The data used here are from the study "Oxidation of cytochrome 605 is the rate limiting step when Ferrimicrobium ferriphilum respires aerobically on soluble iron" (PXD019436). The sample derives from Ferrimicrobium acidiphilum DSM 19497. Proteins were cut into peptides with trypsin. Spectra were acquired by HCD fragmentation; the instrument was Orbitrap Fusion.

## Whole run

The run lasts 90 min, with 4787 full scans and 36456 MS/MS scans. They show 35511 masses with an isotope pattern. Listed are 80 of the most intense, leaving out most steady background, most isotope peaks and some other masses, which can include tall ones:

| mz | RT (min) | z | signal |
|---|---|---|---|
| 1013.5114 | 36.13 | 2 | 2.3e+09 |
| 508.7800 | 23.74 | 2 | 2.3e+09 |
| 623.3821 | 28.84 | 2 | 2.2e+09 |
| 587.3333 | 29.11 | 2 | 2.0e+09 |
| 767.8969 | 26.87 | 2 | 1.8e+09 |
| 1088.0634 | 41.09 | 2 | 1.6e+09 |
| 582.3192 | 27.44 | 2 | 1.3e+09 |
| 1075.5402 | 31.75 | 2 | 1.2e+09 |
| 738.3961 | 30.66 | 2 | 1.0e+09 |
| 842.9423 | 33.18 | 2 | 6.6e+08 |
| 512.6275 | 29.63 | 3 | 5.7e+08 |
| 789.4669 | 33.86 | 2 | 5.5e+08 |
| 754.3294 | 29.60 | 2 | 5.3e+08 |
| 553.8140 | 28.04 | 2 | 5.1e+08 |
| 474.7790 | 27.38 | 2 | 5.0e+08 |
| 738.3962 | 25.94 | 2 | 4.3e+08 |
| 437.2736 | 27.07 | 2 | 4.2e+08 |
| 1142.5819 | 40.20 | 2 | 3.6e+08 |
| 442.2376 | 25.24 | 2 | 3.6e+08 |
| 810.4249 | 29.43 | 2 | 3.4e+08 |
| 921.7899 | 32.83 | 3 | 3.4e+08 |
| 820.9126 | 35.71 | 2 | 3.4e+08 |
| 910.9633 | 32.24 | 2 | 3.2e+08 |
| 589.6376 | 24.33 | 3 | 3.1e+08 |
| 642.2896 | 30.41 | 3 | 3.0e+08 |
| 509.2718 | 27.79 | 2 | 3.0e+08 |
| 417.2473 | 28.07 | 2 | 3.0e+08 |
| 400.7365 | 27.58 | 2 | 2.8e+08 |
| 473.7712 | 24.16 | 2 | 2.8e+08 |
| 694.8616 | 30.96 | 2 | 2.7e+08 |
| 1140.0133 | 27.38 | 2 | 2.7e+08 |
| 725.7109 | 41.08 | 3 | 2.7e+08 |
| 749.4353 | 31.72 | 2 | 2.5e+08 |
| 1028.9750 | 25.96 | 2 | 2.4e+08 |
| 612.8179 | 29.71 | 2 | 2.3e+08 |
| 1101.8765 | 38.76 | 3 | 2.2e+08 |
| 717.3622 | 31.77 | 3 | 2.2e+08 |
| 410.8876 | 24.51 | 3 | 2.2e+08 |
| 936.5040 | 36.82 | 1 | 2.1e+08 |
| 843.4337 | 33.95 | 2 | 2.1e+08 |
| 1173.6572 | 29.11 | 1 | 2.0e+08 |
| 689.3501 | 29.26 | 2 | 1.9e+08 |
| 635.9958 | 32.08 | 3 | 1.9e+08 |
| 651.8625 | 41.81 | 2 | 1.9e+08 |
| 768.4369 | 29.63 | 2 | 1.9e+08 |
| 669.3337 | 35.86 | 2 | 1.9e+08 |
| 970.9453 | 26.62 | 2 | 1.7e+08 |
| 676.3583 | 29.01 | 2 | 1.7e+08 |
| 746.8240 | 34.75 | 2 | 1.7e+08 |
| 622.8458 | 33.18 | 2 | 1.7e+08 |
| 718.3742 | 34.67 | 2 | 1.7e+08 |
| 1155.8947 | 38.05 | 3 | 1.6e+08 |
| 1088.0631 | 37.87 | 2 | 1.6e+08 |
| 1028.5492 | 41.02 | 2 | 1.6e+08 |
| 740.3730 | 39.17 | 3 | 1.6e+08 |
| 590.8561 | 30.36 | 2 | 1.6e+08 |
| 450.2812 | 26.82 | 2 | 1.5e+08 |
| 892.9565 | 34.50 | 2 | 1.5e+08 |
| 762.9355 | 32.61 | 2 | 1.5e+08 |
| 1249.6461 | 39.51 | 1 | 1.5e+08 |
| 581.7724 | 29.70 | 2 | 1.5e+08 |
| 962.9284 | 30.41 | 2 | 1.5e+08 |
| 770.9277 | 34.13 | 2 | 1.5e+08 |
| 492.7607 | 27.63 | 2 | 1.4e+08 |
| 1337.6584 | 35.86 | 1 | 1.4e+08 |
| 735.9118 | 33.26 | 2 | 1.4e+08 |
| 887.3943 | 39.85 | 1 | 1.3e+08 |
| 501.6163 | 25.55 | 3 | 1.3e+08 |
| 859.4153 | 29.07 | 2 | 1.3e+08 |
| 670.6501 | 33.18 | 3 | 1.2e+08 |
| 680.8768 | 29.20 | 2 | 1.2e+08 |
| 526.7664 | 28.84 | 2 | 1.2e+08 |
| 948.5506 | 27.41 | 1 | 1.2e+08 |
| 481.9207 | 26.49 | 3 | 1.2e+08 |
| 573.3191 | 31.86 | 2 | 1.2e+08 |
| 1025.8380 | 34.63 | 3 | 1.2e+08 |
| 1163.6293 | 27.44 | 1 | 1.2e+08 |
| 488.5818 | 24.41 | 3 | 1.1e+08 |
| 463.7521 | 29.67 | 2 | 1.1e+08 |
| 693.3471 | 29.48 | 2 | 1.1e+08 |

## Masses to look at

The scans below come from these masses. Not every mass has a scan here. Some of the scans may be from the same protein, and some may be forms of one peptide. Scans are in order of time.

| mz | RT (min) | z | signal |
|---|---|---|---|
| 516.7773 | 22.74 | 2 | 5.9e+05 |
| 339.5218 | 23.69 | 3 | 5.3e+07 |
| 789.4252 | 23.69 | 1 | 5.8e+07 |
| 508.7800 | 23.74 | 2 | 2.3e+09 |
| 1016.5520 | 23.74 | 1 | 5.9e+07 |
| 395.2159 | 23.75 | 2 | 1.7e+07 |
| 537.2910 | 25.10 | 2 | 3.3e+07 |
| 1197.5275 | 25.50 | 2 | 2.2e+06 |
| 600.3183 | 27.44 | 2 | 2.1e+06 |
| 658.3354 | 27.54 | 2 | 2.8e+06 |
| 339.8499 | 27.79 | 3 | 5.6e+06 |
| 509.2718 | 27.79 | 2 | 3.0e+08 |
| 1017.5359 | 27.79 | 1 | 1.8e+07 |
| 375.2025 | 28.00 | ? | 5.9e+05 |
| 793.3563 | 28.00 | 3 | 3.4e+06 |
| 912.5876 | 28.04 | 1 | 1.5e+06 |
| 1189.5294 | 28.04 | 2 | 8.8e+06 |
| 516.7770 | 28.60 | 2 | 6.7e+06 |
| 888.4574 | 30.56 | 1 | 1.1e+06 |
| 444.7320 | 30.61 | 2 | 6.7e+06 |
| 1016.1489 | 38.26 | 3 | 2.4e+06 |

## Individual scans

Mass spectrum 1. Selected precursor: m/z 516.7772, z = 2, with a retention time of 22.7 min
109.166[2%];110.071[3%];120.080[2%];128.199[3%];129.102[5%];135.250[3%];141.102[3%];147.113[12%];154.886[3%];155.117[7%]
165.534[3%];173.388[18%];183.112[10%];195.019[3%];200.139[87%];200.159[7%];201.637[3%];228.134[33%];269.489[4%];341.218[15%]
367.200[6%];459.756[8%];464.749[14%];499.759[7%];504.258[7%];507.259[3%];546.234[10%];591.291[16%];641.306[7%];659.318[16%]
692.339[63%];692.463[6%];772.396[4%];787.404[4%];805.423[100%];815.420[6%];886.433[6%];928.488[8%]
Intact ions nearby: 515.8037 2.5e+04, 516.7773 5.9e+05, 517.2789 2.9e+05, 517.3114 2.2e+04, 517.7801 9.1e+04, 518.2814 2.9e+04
Peptide: NLLTSH(ox)GFK
Confidence: 0.40
From: Periplasmic oligopeptide-binding protein (oppA, A0A0D8FXN5), if the peptide is right
Annotation: {"805.423": "y7", "200.139": "a2", "692.339": "y6", "228.134": "b2", "591.291": "y5", "341.218": "b3", "147.113": "y1", "459.756": "y8++", "504.258": "y4", "886.433": "b8", "129.102": "y1-H2O", "787.404": "y7-H2O", "110.071": "immonium H", "120.080": "immonium F"}

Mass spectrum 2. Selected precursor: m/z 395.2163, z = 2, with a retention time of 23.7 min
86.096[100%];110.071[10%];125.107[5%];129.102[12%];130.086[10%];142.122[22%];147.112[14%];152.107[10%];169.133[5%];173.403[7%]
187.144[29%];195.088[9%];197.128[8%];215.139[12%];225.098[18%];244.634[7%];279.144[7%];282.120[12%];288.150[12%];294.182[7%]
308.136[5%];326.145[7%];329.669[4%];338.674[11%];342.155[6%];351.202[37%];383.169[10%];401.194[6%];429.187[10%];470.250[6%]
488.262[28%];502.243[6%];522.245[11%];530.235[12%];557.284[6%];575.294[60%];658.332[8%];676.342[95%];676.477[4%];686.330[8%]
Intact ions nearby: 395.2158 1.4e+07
Peptide: LTSHGFK
Confidence: 0.99
From: Periplasmic oligopeptide-binding protein (oppA, A0A0D8FXN5)
Annotation: {"86.096": "immonium L/I", "676.342": "y6", "575.294": "y5", "351.202": "y3", "187.144": "a2", "488.262": "y4", "225.098": "int(SH)", "147.112": "y1", "282.120": "int(SHG)", "215.139": "b2", "129.102": "y1-H2O", "288.150": "y5++", "338.674": "y6++", "383.169": "int(TSHG)", "110.071": "immonium H", "130.086": "y1-NH3", "429.187": "int(SHGF)", "195.088": "int(HG)", "197.128": "b2-H2O", "658.332": "y6-H2O", "244.634": "y4++", "279.144": "y5-H2O++", "326.145": "int(TSH)", "294.182": "y2", "342.155": "int(HGF)", "470.250": "y4-H2O", "557.284": "y5-H2O", "308.136": "int(TSH-H2O)", "329.669": "y6-H2O++"}

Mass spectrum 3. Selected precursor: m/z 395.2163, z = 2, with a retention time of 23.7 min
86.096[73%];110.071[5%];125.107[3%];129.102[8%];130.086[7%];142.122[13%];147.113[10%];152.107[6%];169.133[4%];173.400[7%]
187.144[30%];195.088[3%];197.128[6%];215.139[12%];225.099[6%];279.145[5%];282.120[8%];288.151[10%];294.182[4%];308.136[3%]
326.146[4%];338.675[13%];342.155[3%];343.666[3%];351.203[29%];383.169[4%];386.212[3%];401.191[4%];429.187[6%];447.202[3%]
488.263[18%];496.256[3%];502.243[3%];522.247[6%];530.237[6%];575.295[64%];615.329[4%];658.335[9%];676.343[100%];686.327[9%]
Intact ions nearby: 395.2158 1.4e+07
The same precursor as scan 2 and at about the same time. Recurring here: that scan's y1, y2, y3, y4, y5, y5++, y6 and y6++.
Peptide: LTSHGFK
Confidence: 0.99
From: Periplasmic oligopeptide-binding protein (oppA, A0A0D8FXN5)
Annotation: {"676.343": "y6", "86.096": "immonium L/I", "575.295": "y5", "187.144": "a2", "351.203": "y3", "488.263": "y4", "338.675": "y6++", "215.139": "b2", "288.151": "y5++", "147.113": "y1", "658.335": "y6-H2O", "129.102": "y1-H2O", "282.120": "int(SHG)", "130.086": "y1-NH3", "429.187": "int(SHGF)", "225.099": "int(SH)", "197.128": "b2-H2O", "279.145": "y5-H2O++", "110.071": "immonium H", "294.182": "y2", "326.146": "int(TSH)", "383.169": "int(TSHG)", "386.212": "parent-H2O++", "308.136": "int(TSH-H2O)", "342.155": "int(HGF)", "496.256": "b5", "195.088": "int(HG)"}

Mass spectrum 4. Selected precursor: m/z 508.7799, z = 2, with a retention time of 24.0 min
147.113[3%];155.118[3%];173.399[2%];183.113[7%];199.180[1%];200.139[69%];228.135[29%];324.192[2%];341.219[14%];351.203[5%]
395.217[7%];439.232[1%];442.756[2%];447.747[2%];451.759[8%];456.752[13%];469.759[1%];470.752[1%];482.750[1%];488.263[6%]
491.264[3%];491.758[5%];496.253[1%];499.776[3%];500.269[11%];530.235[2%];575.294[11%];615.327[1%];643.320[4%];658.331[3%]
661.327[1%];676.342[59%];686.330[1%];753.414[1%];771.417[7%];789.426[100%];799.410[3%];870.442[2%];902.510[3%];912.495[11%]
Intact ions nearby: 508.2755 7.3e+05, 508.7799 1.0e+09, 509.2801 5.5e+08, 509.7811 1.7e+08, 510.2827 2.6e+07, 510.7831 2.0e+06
Relative to scan 2, this peptide measures about 227.13 Da heavier. The two peak together, so the shorter may have broken off the longer in the ion source. The peaks in common include scan 2's y1, y3, y4, y5 and y6.
Peptide: NLLTSHGFK
Confidence: 0.99
From: Periplasmic oligopeptide-binding protein (oppA, A0A0D8FXN5)
Annotation: {"789.426": "y7", "200.139": "a2", "676.342": "y6", "228.135": "b2", "341.219": "b3", "500.269": "parent-NH3++", "575.294": "y5", "451.759": "y8++", "395.217": "y7++", "771.417": "y7-H2O", "488.263": "y4", "351.203": "y3", "499.776": "parent-H2O++", "147.113": "y1", "658.331": "y6-H2O", "902.510": "y8", "442.756": "y8-H2O++", "870.442": "b8", "324.192": "b3-NH3", "439.232": "int(LTSH)"}

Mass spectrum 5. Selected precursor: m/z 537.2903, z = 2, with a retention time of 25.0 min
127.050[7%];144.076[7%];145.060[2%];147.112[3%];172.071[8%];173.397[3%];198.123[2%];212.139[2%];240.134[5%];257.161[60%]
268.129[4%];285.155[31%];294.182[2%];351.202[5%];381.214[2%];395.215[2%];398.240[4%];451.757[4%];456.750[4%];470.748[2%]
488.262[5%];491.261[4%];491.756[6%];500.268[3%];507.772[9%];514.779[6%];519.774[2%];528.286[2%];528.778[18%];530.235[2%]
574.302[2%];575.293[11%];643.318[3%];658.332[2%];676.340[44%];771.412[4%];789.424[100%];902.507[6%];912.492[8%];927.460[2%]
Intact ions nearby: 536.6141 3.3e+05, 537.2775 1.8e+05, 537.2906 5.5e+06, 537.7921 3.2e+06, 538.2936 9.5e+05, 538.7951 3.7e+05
Compared with scan 4, this peptide measures about 57.02 Da heavier. The peaks in common include that scan's y3, y4, y5, y6, y7, y7++, y8 and y8++. Shifted by that mass: scan 4's b2 to 285.155, b3 to 398.240, b8 to 927.460.
Peptide: (cam)-NLLTSHGFK
Confidence: 0.70
From: Periplasmic oligopeptide-binding protein (oppA, A0A0D8FXN5), if the peptide is right
Annotation: {"789.424": "y7", "257.161": "a2", "676.340": "y6", "285.155": "b2", "528.778": "parent-NH3++", "575.293": "y5", "172.071": "b1", "144.076": "a1", "902.507": "y8", "351.202": "y3", "488.262": "y4", "771.412": "y7-H2O", "268.129": "b2-NH3", "451.757": "y8++", "398.240": "b3", "147.112": "y1", "395.215": "y7++", "927.460": "b8", "381.214": "b3-NH3", "528.286": "parent-H2O++", "658.332": "y6-H2O", "294.182": "y2"}

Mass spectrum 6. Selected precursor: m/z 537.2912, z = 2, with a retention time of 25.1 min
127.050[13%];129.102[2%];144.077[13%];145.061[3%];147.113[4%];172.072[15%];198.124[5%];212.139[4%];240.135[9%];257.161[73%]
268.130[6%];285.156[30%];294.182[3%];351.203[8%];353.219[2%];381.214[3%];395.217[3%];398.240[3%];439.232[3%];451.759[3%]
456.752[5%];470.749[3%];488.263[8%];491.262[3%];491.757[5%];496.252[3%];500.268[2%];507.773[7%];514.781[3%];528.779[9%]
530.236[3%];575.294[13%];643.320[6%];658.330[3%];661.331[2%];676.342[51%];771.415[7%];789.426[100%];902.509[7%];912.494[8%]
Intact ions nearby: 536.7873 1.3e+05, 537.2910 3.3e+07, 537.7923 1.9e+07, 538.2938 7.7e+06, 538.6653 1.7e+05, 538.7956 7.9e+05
Compared with scan 4, the neutral mass is about 57.02 Da heavier. Recurring here: scan 4's y3, y4, y5, y6, y7, y7++, y8 and y8++. Moved by the same mass: that scan's b2 to 285.156, b3 to 398.240.
Peptide: (cam)-NLLTSHGFK
Confidence: 0.75
From: Periplasmic oligopeptide-binding protein (oppA, A0A0D8FXN5), if the peptide is right
Annotation: {"789.426": "y7", "257.161": "a2", "676.342": "y6", "285.156": "b2", "172.072": "b1", "575.294": "y5", "144.077": "a1", "528.779": "parent-NH3++", "351.203": "y3", "488.263": "y4", "771.415": "y7-H2O", "902.509": "y8", "268.130": "b2-NH3", "147.113": "y1", "451.759": "y8++", "395.217": "y7++", "658.330": "y6-H2O", "294.182": "y2", "439.232": "int(LTSH)", "381.214": "b3-NH3", "398.240": "b3", "129.102": "y1-H2O"}

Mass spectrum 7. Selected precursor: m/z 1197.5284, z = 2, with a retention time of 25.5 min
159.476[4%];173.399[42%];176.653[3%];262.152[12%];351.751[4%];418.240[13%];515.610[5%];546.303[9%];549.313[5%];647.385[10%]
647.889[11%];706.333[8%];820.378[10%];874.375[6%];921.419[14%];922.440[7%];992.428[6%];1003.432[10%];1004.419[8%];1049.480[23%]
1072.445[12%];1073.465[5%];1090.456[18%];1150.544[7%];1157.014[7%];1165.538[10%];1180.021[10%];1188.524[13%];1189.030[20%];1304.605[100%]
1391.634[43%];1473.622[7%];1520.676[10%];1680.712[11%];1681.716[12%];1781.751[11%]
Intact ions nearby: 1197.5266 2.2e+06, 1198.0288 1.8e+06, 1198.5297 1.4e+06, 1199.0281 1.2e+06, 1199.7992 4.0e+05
Peptide: LVN(-nh3)GVM(ox)TC(cam)ESPGTGATNC(cam)GAGVSR
Confidence: 0.70
From: Periplasmic oligopeptide-binding protein (oppA, A0A0D8FXN5), if the peptide is right
Annotation: {"1304.605": "y14", "1391.634": "y15", "1049.480": "y11", "1189.030": "parent-NH3++", "1090.456": "b10", "921.419": "y9", "418.240": "y4", "1188.524": "parent-H2O++", "1072.445": "b10-H2O", "1681.716": "y17 isotope", "262.152": "y2", "1781.751": "y18", "1680.712": "y17", "820.378": "y8", "1520.676": "y16", "1003.432": "b9", "546.303": "y6", "706.333": "y7", "1150.544": "y12", "1473.622": "b15", "874.375": "b8"}

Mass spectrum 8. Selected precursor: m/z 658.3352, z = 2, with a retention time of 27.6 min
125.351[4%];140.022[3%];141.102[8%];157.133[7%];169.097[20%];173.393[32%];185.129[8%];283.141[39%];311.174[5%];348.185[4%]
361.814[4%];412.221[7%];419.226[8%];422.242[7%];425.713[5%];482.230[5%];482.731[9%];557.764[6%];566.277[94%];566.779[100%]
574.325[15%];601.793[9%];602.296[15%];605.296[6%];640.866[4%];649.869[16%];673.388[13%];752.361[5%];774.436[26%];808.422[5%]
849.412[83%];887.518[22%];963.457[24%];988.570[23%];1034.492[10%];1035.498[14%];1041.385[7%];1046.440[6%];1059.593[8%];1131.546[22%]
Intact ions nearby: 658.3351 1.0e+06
Peptide: LAPANPFADANSK
Confidence: 0.99
From: Periplasmic oligopeptide-binding protein (oppA, A0A0D8FXN5)
Annotation: {"566.779": "y11++ isotope", "566.277": "y11++", "849.412": "y8", "283.141": "int(PAN)", "963.457": "y9", "1131.546": "y11", "169.097": "int(AP)", "1034.492": "y10", "601.793": "y12++", "185.129": "b2", "141.102": "int(AP-CO)", "419.226": "y4", "157.133": "a2", "605.296": "y6", "557.764": "y11-NH3++", "482.230": "y9++", "752.361": "y7", "348.185": "y3"}

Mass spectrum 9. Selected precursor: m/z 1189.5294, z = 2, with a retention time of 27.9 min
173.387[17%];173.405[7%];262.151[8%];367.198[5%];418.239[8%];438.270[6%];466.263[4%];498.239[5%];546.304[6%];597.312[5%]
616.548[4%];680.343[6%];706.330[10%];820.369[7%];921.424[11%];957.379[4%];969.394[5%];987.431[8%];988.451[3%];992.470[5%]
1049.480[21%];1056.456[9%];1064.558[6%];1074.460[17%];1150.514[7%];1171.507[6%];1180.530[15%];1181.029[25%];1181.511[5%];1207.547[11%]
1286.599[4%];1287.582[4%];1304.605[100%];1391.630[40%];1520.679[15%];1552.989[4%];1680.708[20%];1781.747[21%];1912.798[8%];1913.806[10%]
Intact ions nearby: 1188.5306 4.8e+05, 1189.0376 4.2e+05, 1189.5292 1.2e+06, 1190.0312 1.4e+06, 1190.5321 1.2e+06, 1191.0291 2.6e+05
Peptide: LVN(-nh3)GVMTC(cam)ESPGTGATNC(cam)GAGVSR
Confidence: 0.70
From: Periplasmic oligopeptide-binding protein (oppA, A0A0D8FXN5), if the peptide is right
Annotation: {"1304.605": "y14", "1391.630": "y15", "1181.029": "parent-NH3++", "1781.747": "y18", "1049.480": "y11", "1680.708": "y17", "1074.460": "b10", "1180.530": "parent-H2O++", "1520.679": "y16", "1207.547": "y13", "921.424": "y9", "1913.806": "y19 isotope", "706.330": "y7", "1056.456": "b10-H2O", "987.431": "b9", "418.239": "y4", "262.151": "y2", "1912.798": "y19", "1150.514": "y12", "820.369": "y8", "680.343": "b7-H2O", "1171.507": "b11", "438.270": "a5", "546.304": "y6", "597.312": "b6", "367.198": "b4", "992.470": "y10", "1286.599": "y14-H2O", "466.263": "b5", "1287.582": "y14-NH3"}

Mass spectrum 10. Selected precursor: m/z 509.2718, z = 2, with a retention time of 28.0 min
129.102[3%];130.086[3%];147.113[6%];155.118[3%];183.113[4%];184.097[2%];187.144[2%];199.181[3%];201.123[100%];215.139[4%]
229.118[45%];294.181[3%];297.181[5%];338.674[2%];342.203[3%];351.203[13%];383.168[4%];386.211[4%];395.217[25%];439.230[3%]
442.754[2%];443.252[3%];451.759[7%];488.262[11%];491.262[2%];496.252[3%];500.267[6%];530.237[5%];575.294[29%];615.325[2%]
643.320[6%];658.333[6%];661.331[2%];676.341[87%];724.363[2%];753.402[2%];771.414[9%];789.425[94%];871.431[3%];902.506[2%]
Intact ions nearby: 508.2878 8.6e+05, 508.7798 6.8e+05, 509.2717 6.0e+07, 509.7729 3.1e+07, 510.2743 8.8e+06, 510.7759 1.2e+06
Compared with scan 4, the neutral mass is about 0.98 Da heavier. The peaks in common include scan 4's y3, y4, y5, y6, y7, y7++, y8 and y8++. Shifted by that mass: that scan's b2 to 229.118, b3 to 342.203, b8 to 871.431.
Peptide: N(deam)LLTSHGFK
Confidence: 0.99
From: Periplasmic oligopeptide-binding protein (oppA, A0A0D8FXN5)
Annotation: {"201.123": "a2", "789.425": "y7", "676.341": "y6", "229.118": "b2", "575.294": "y5", "395.217": "y7++", "351.203": "y3", "488.262": "y4", "771.414": "y7-H2O", "451.759": "y8++", "500.267": "parent-H2O++", "147.113": "y1", "658.333": "y6-H2O", "386.211": "y7-H2O++", "215.139": "int(LT)", "383.168": "int(TSHG)", "342.203": "b3", "130.086": "y1-NH3", "871.431": "b8", "129.102": "y1-H2O", "294.181": "y2", "439.230": "int(LTSH)", "443.252": "b4", "187.144": "int(LT-CO)", "442.754": "y8-H2O++", "724.363": "b7", "338.674": "y6++", "902.506": "y8"}

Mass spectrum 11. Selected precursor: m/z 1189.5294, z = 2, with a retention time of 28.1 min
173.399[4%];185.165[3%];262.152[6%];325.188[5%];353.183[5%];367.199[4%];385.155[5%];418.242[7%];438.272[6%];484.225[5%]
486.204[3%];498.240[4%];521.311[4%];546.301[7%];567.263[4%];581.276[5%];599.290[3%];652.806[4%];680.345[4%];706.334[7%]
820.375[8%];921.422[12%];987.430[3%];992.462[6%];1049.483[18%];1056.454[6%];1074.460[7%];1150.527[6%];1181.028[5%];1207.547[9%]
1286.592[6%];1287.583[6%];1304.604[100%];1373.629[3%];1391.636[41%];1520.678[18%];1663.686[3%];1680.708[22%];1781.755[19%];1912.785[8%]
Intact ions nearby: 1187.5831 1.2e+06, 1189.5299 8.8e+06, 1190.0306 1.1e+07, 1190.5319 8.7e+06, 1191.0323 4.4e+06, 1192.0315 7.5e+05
Peptide: LVN(-nh3)GVMTC(cam)ESPGTGATNC(cam)GAGVSR
Confidence: 0.70
From: Periplasmic oligopeptide-binding protein (oppA, A0A0D8FXN5), if the peptide is right
Annotation: {"1304.604": "y14", "1391.636": "y15", "1680.708": "y17", "1781.755": "y18", "1049.483": "y11", "1520.678": "y16", "921.422": "y9", "1207.547": "y13", "820.375": "y8", "1912.785": "y19", "546.301": "y6", "706.334": "y7", "1074.460": "b10", "418.242": "y4", "1150.527": "y12", "1287.583": "y14-NH3", "992.462": "y10", "262.152": "y2", "1286.592": "y14-H2O", "1056.454": "b10-H2O", "385.155": "int(N(-nh3)GVM)", "353.183": "int(VN(-nh3)GV)", "1181.028": "parent-NH3++", "367.199": "b4", "652.806": "y14++", "680.345": "b7-H2O", "987.430": "b9", "1373.629": "y15-H2O", "1663.686": "y17-NH3", "185.165": "a2"}

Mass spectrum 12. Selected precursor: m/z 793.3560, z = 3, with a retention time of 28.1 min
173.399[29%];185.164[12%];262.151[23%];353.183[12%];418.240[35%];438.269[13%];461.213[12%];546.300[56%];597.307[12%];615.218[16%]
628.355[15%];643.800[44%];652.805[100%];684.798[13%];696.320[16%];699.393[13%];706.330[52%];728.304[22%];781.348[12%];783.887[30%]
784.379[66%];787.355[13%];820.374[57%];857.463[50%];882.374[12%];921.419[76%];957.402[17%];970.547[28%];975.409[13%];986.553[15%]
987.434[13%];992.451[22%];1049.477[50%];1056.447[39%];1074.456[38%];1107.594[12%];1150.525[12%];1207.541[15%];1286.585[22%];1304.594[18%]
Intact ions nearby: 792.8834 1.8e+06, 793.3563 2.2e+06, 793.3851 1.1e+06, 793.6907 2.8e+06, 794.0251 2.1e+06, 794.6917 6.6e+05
Peptide: LVN(-nh3)GVMTC(cam)ESPGTGATNC(cam)GAGVSR
Confidence: 0.65
From: Periplasmic oligopeptide-binding protein (oppA, A0A0D8FXN5), if the peptide is right
Annotation: {"652.805": "y14++", "921.419": "y9", "820.374": "y8", "546.300": "y6", "706.330": "y7", "1049.477": "y11", "643.800": "y14-H2O++", "1056.447": "b10-H2O", "1074.456": "b10", "418.240": "y4", "262.151": "y2", "992.451": "y10", "1286.585": "y14-H2O", "1304.594": "y14", "696.320": "y15++", "1207.541": "y13", "787.355": "parent-H2O+++", "987.434": "b9", "461.213": "y9++", "1150.525": "y12", "185.164": "a2", "353.183": "int(VN(-nh3)GV)", "597.307": "b6", "882.374": "y18-H2O++"}

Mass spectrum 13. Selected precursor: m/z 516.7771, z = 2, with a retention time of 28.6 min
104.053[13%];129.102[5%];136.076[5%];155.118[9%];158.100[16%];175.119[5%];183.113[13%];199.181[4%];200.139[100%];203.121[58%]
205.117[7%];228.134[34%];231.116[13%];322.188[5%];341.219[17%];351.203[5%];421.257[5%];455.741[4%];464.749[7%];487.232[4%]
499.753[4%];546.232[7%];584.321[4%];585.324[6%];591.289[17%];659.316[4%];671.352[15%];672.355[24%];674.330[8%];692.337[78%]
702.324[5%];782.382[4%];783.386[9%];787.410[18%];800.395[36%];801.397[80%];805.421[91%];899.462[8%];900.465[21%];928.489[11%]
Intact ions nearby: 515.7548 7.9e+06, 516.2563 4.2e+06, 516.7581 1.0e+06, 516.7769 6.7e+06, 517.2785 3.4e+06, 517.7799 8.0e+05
Relative to scan 4, the neutral mass is about 15.99 Da heavier. The peaks in common include that scan's b2, b3 and y3. Shifted by that mass: that scan's y5 to 591.289, y6 to 692.337, y7 to 805.421.
Peptide: NLLTSH(ox)GFK
Confidence: 0.70
From: Periplasmic oligopeptide-binding protein (oppA, A0A0D8FXN5), if the peptide is right
Annotation: {"200.139": "a2", "805.421": "y7", "692.337": "y6", "228.134": "b2", "787.410": "y7-H2O", "341.219": "b3", "591.289": "y5", "674.330": "y6-H2O", "351.203": "y3", "129.102": "y1-H2O", "487.232": "y4-NH3"}

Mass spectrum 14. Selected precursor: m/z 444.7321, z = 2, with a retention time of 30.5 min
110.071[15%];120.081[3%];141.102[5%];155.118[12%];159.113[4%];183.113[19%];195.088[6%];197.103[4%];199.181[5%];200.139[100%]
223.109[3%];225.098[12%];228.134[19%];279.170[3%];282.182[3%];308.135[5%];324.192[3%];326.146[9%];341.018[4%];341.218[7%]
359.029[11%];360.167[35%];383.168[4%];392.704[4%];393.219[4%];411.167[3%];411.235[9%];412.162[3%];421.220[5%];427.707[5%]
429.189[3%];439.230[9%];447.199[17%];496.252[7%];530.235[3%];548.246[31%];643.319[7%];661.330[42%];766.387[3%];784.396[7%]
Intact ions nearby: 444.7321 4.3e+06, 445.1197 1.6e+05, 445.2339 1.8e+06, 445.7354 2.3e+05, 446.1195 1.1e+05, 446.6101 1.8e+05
Against scan 4, this peptide measures about 128.10 Da lighter. Shared peaks include that scan's b2 and b3. Shifted by that mass: that scan's y3 to 223.109 (y2 here), y4 to 360.167 (y3 here), y5 to 447.199 (y4 here), y6 to 548.246 (y5 here), y7 to 661.330 (y6 here).
Peptide: NLLTSHGF
Confidence: 0.99
From: Periplasmic oligopeptide-binding protein (oppA, A0A0D8FXN5)
Annotation: {"200.139": "a2", "661.330": "y6", "360.167": "y3", "548.246": "y5", "228.134": "b2", "447.199": "y4", "110.071": "immonium H", "225.098": "int(SH)", "439.230": "int(LTSH)", "326.146": "int(TSH)", "643.319": "y6-H2O", "341.218": "b3", "195.088": "int(HG)", "308.135": "int(TSH-H2O)", "383.168": "int(TSHG)", "197.103": "int(SH-CO)", "530.235": "y5-H2O", "223.109": "y2", "120.081": "immonium F", "429.189": "y4-H2O", "324.192": "b3-NH3"}

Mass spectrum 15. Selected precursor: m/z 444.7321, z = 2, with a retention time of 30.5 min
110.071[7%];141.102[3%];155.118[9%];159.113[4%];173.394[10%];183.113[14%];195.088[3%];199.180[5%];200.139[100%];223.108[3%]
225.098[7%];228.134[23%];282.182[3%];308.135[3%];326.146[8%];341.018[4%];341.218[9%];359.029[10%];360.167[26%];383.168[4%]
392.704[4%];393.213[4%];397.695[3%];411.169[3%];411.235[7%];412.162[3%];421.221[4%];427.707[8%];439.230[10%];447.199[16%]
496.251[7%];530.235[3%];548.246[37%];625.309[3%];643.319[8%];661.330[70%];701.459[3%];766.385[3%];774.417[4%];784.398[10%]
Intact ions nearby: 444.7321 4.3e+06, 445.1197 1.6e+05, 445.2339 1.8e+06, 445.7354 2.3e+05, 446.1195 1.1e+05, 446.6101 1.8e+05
Same precursor as scan 14 and at about the same time. Shared peaks include that scan's b2, b3, y2, y3, y4, y5 and y6.
Peptide: NLLTSHGF
Confidence: 0.99
From: Periplasmic oligopeptide-binding protein (oppA, A0A0D8FXN5)
Annotation: {"200.139": "a2", "661.330": "y6", "548.246": "y5", "360.167": "y3", "228.134": "b2", "447.199": "y4", "439.230": "int(LTSH)", "341.218": "b3", "326.146": "int(TSH)", "643.319": "y6-H2O", "225.098": "int(SH)", "110.071": "immonium H", "383.168": "int(TSHG)", "774.417": "y7", "308.135": "int(TSH-H2O)", "195.088": "int(HG)", "530.235": "y5-H2O", "223.108": "y2"}

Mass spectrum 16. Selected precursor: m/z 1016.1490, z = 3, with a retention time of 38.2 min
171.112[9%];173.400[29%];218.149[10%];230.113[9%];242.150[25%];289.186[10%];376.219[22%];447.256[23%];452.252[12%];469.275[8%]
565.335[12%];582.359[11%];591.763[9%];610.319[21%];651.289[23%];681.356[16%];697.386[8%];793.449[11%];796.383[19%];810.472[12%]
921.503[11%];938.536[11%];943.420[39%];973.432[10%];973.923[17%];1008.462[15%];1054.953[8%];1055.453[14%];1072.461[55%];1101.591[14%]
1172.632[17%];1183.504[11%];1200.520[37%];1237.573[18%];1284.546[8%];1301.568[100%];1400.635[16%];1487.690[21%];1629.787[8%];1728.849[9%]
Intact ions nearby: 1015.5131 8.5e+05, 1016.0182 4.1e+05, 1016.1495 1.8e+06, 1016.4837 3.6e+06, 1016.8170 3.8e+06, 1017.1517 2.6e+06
Peptide: GLALNLN(deam)LQYAN(deam)GNTSVTQEM(ox)DAYASAAK
Confidence: 0.80
Could also be: GLALNLN(deam)LQYANGN(deam)TSVTQEM(ox)DAYASAAK (prob. 0.15)
Same sequence; the site is what is uncertain.
From: Periplasmic oligopeptide-binding protein (oppA, A0A0D8FXN5)
Annotation, assuming the first: {"1301.568": "y12", "1072.461": "y10", "943.420": "y9", "1200.520": "y11", "242.150": "b3", "447.256": "y5", "651.289": "y12++", "376.219": "y4", "610.319": "y6", "796.383": "y8", "1237.573": "y12-CH4SO", "1172.632": "b11", "681.356": "y7", "1400.635": "y13", "1008.462": "y10-CH4SO", "1101.591": "b10", "1055.453": "y20++ isotope", "452.252": "b5-NH3", "565.335": "b6-NH3", "810.472": "b8", "582.359": "b6", "921.503": "b9-NH3", "793.449": "b8-NH3", "938.536": "b9", "1183.504": "y11-NH3", "289.186": "y3", "218.149": "y2", "973.432": "y19++", "230.113": "int(TQ)", "1728.849": "b17-NH3", "591.763": "y11-H2O++", "171.112": "b2", "1284.546": "y12-NH3", "1054.953": "y20++", "469.275": "b5", "697.386": "b7", "1629.787": "b16-NH3"}

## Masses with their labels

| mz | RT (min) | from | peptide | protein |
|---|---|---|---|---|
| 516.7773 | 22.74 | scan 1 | NLLTSH(ox)GFK (only a guess) | oppA, if the peptide is right |
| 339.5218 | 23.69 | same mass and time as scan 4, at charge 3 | NLLTSHGFK | oppA |
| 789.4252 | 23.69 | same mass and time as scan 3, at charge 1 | LTSHGFK | oppA |
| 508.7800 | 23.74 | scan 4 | NLLTSHGFK | oppA |
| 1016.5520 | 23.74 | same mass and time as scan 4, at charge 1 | NLLTSHGFK | oppA |
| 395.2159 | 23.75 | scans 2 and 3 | LTSHGFK | oppA |
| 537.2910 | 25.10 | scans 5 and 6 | (cam)-NLLTSHGFK (uncertain) | oppA, if the peptide is right |
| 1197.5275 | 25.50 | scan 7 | LVN(-nh3)GVM(ox)TC(cam)ESPGTGATNC(cam)GAGVSR (uncertain) | oppA, if the peptide is right |
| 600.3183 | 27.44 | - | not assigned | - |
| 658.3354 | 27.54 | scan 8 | LAPANPFADANSK | oppA |
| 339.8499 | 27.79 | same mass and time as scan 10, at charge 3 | N(deam)LLTSHGFK | oppA |
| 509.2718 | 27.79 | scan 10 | N(deam)LLTSHGFK | oppA |
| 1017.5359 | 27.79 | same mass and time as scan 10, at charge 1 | N(deam)LLTSHGFK | oppA |
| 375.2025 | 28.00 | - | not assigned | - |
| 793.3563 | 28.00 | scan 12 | LVN(-nh3)GVMTC(cam)ESPGTGATNC(cam)GAGVSR (uncertain) | oppA, if the peptide is right |
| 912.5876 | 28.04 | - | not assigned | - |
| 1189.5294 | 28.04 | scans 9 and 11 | LVN(-nh3)GVMTC(cam)ESPGTGATNC(cam)GAGVSR (uncertain) | oppA, if the peptide is right |
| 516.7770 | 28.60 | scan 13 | NLLTSH(ox)GFK (uncertain) | oppA, if the peptide is right |
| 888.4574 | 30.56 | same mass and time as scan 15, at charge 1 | NLLTSHGF | oppA |
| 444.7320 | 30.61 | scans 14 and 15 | NLLTSHGF | oppA |
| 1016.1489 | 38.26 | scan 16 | GLALNLN(deam)LQYAN(deam)GNTSVTQEM(ox)DAYASAAK (site uncertain) | oppA |

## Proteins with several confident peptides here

- Scans 2, 3, 4, 8, 10, 14, 15 and 16: 5 peptides of Periplasmic oligopeptide-binding protein (oppA, A0A0D8FXN5). These scans cover residues 402-414, 427-435 and 460-488 of its 626 residues. Scans 1, 5, 6, 7, 9, 11, 12 and 13 may belong here too.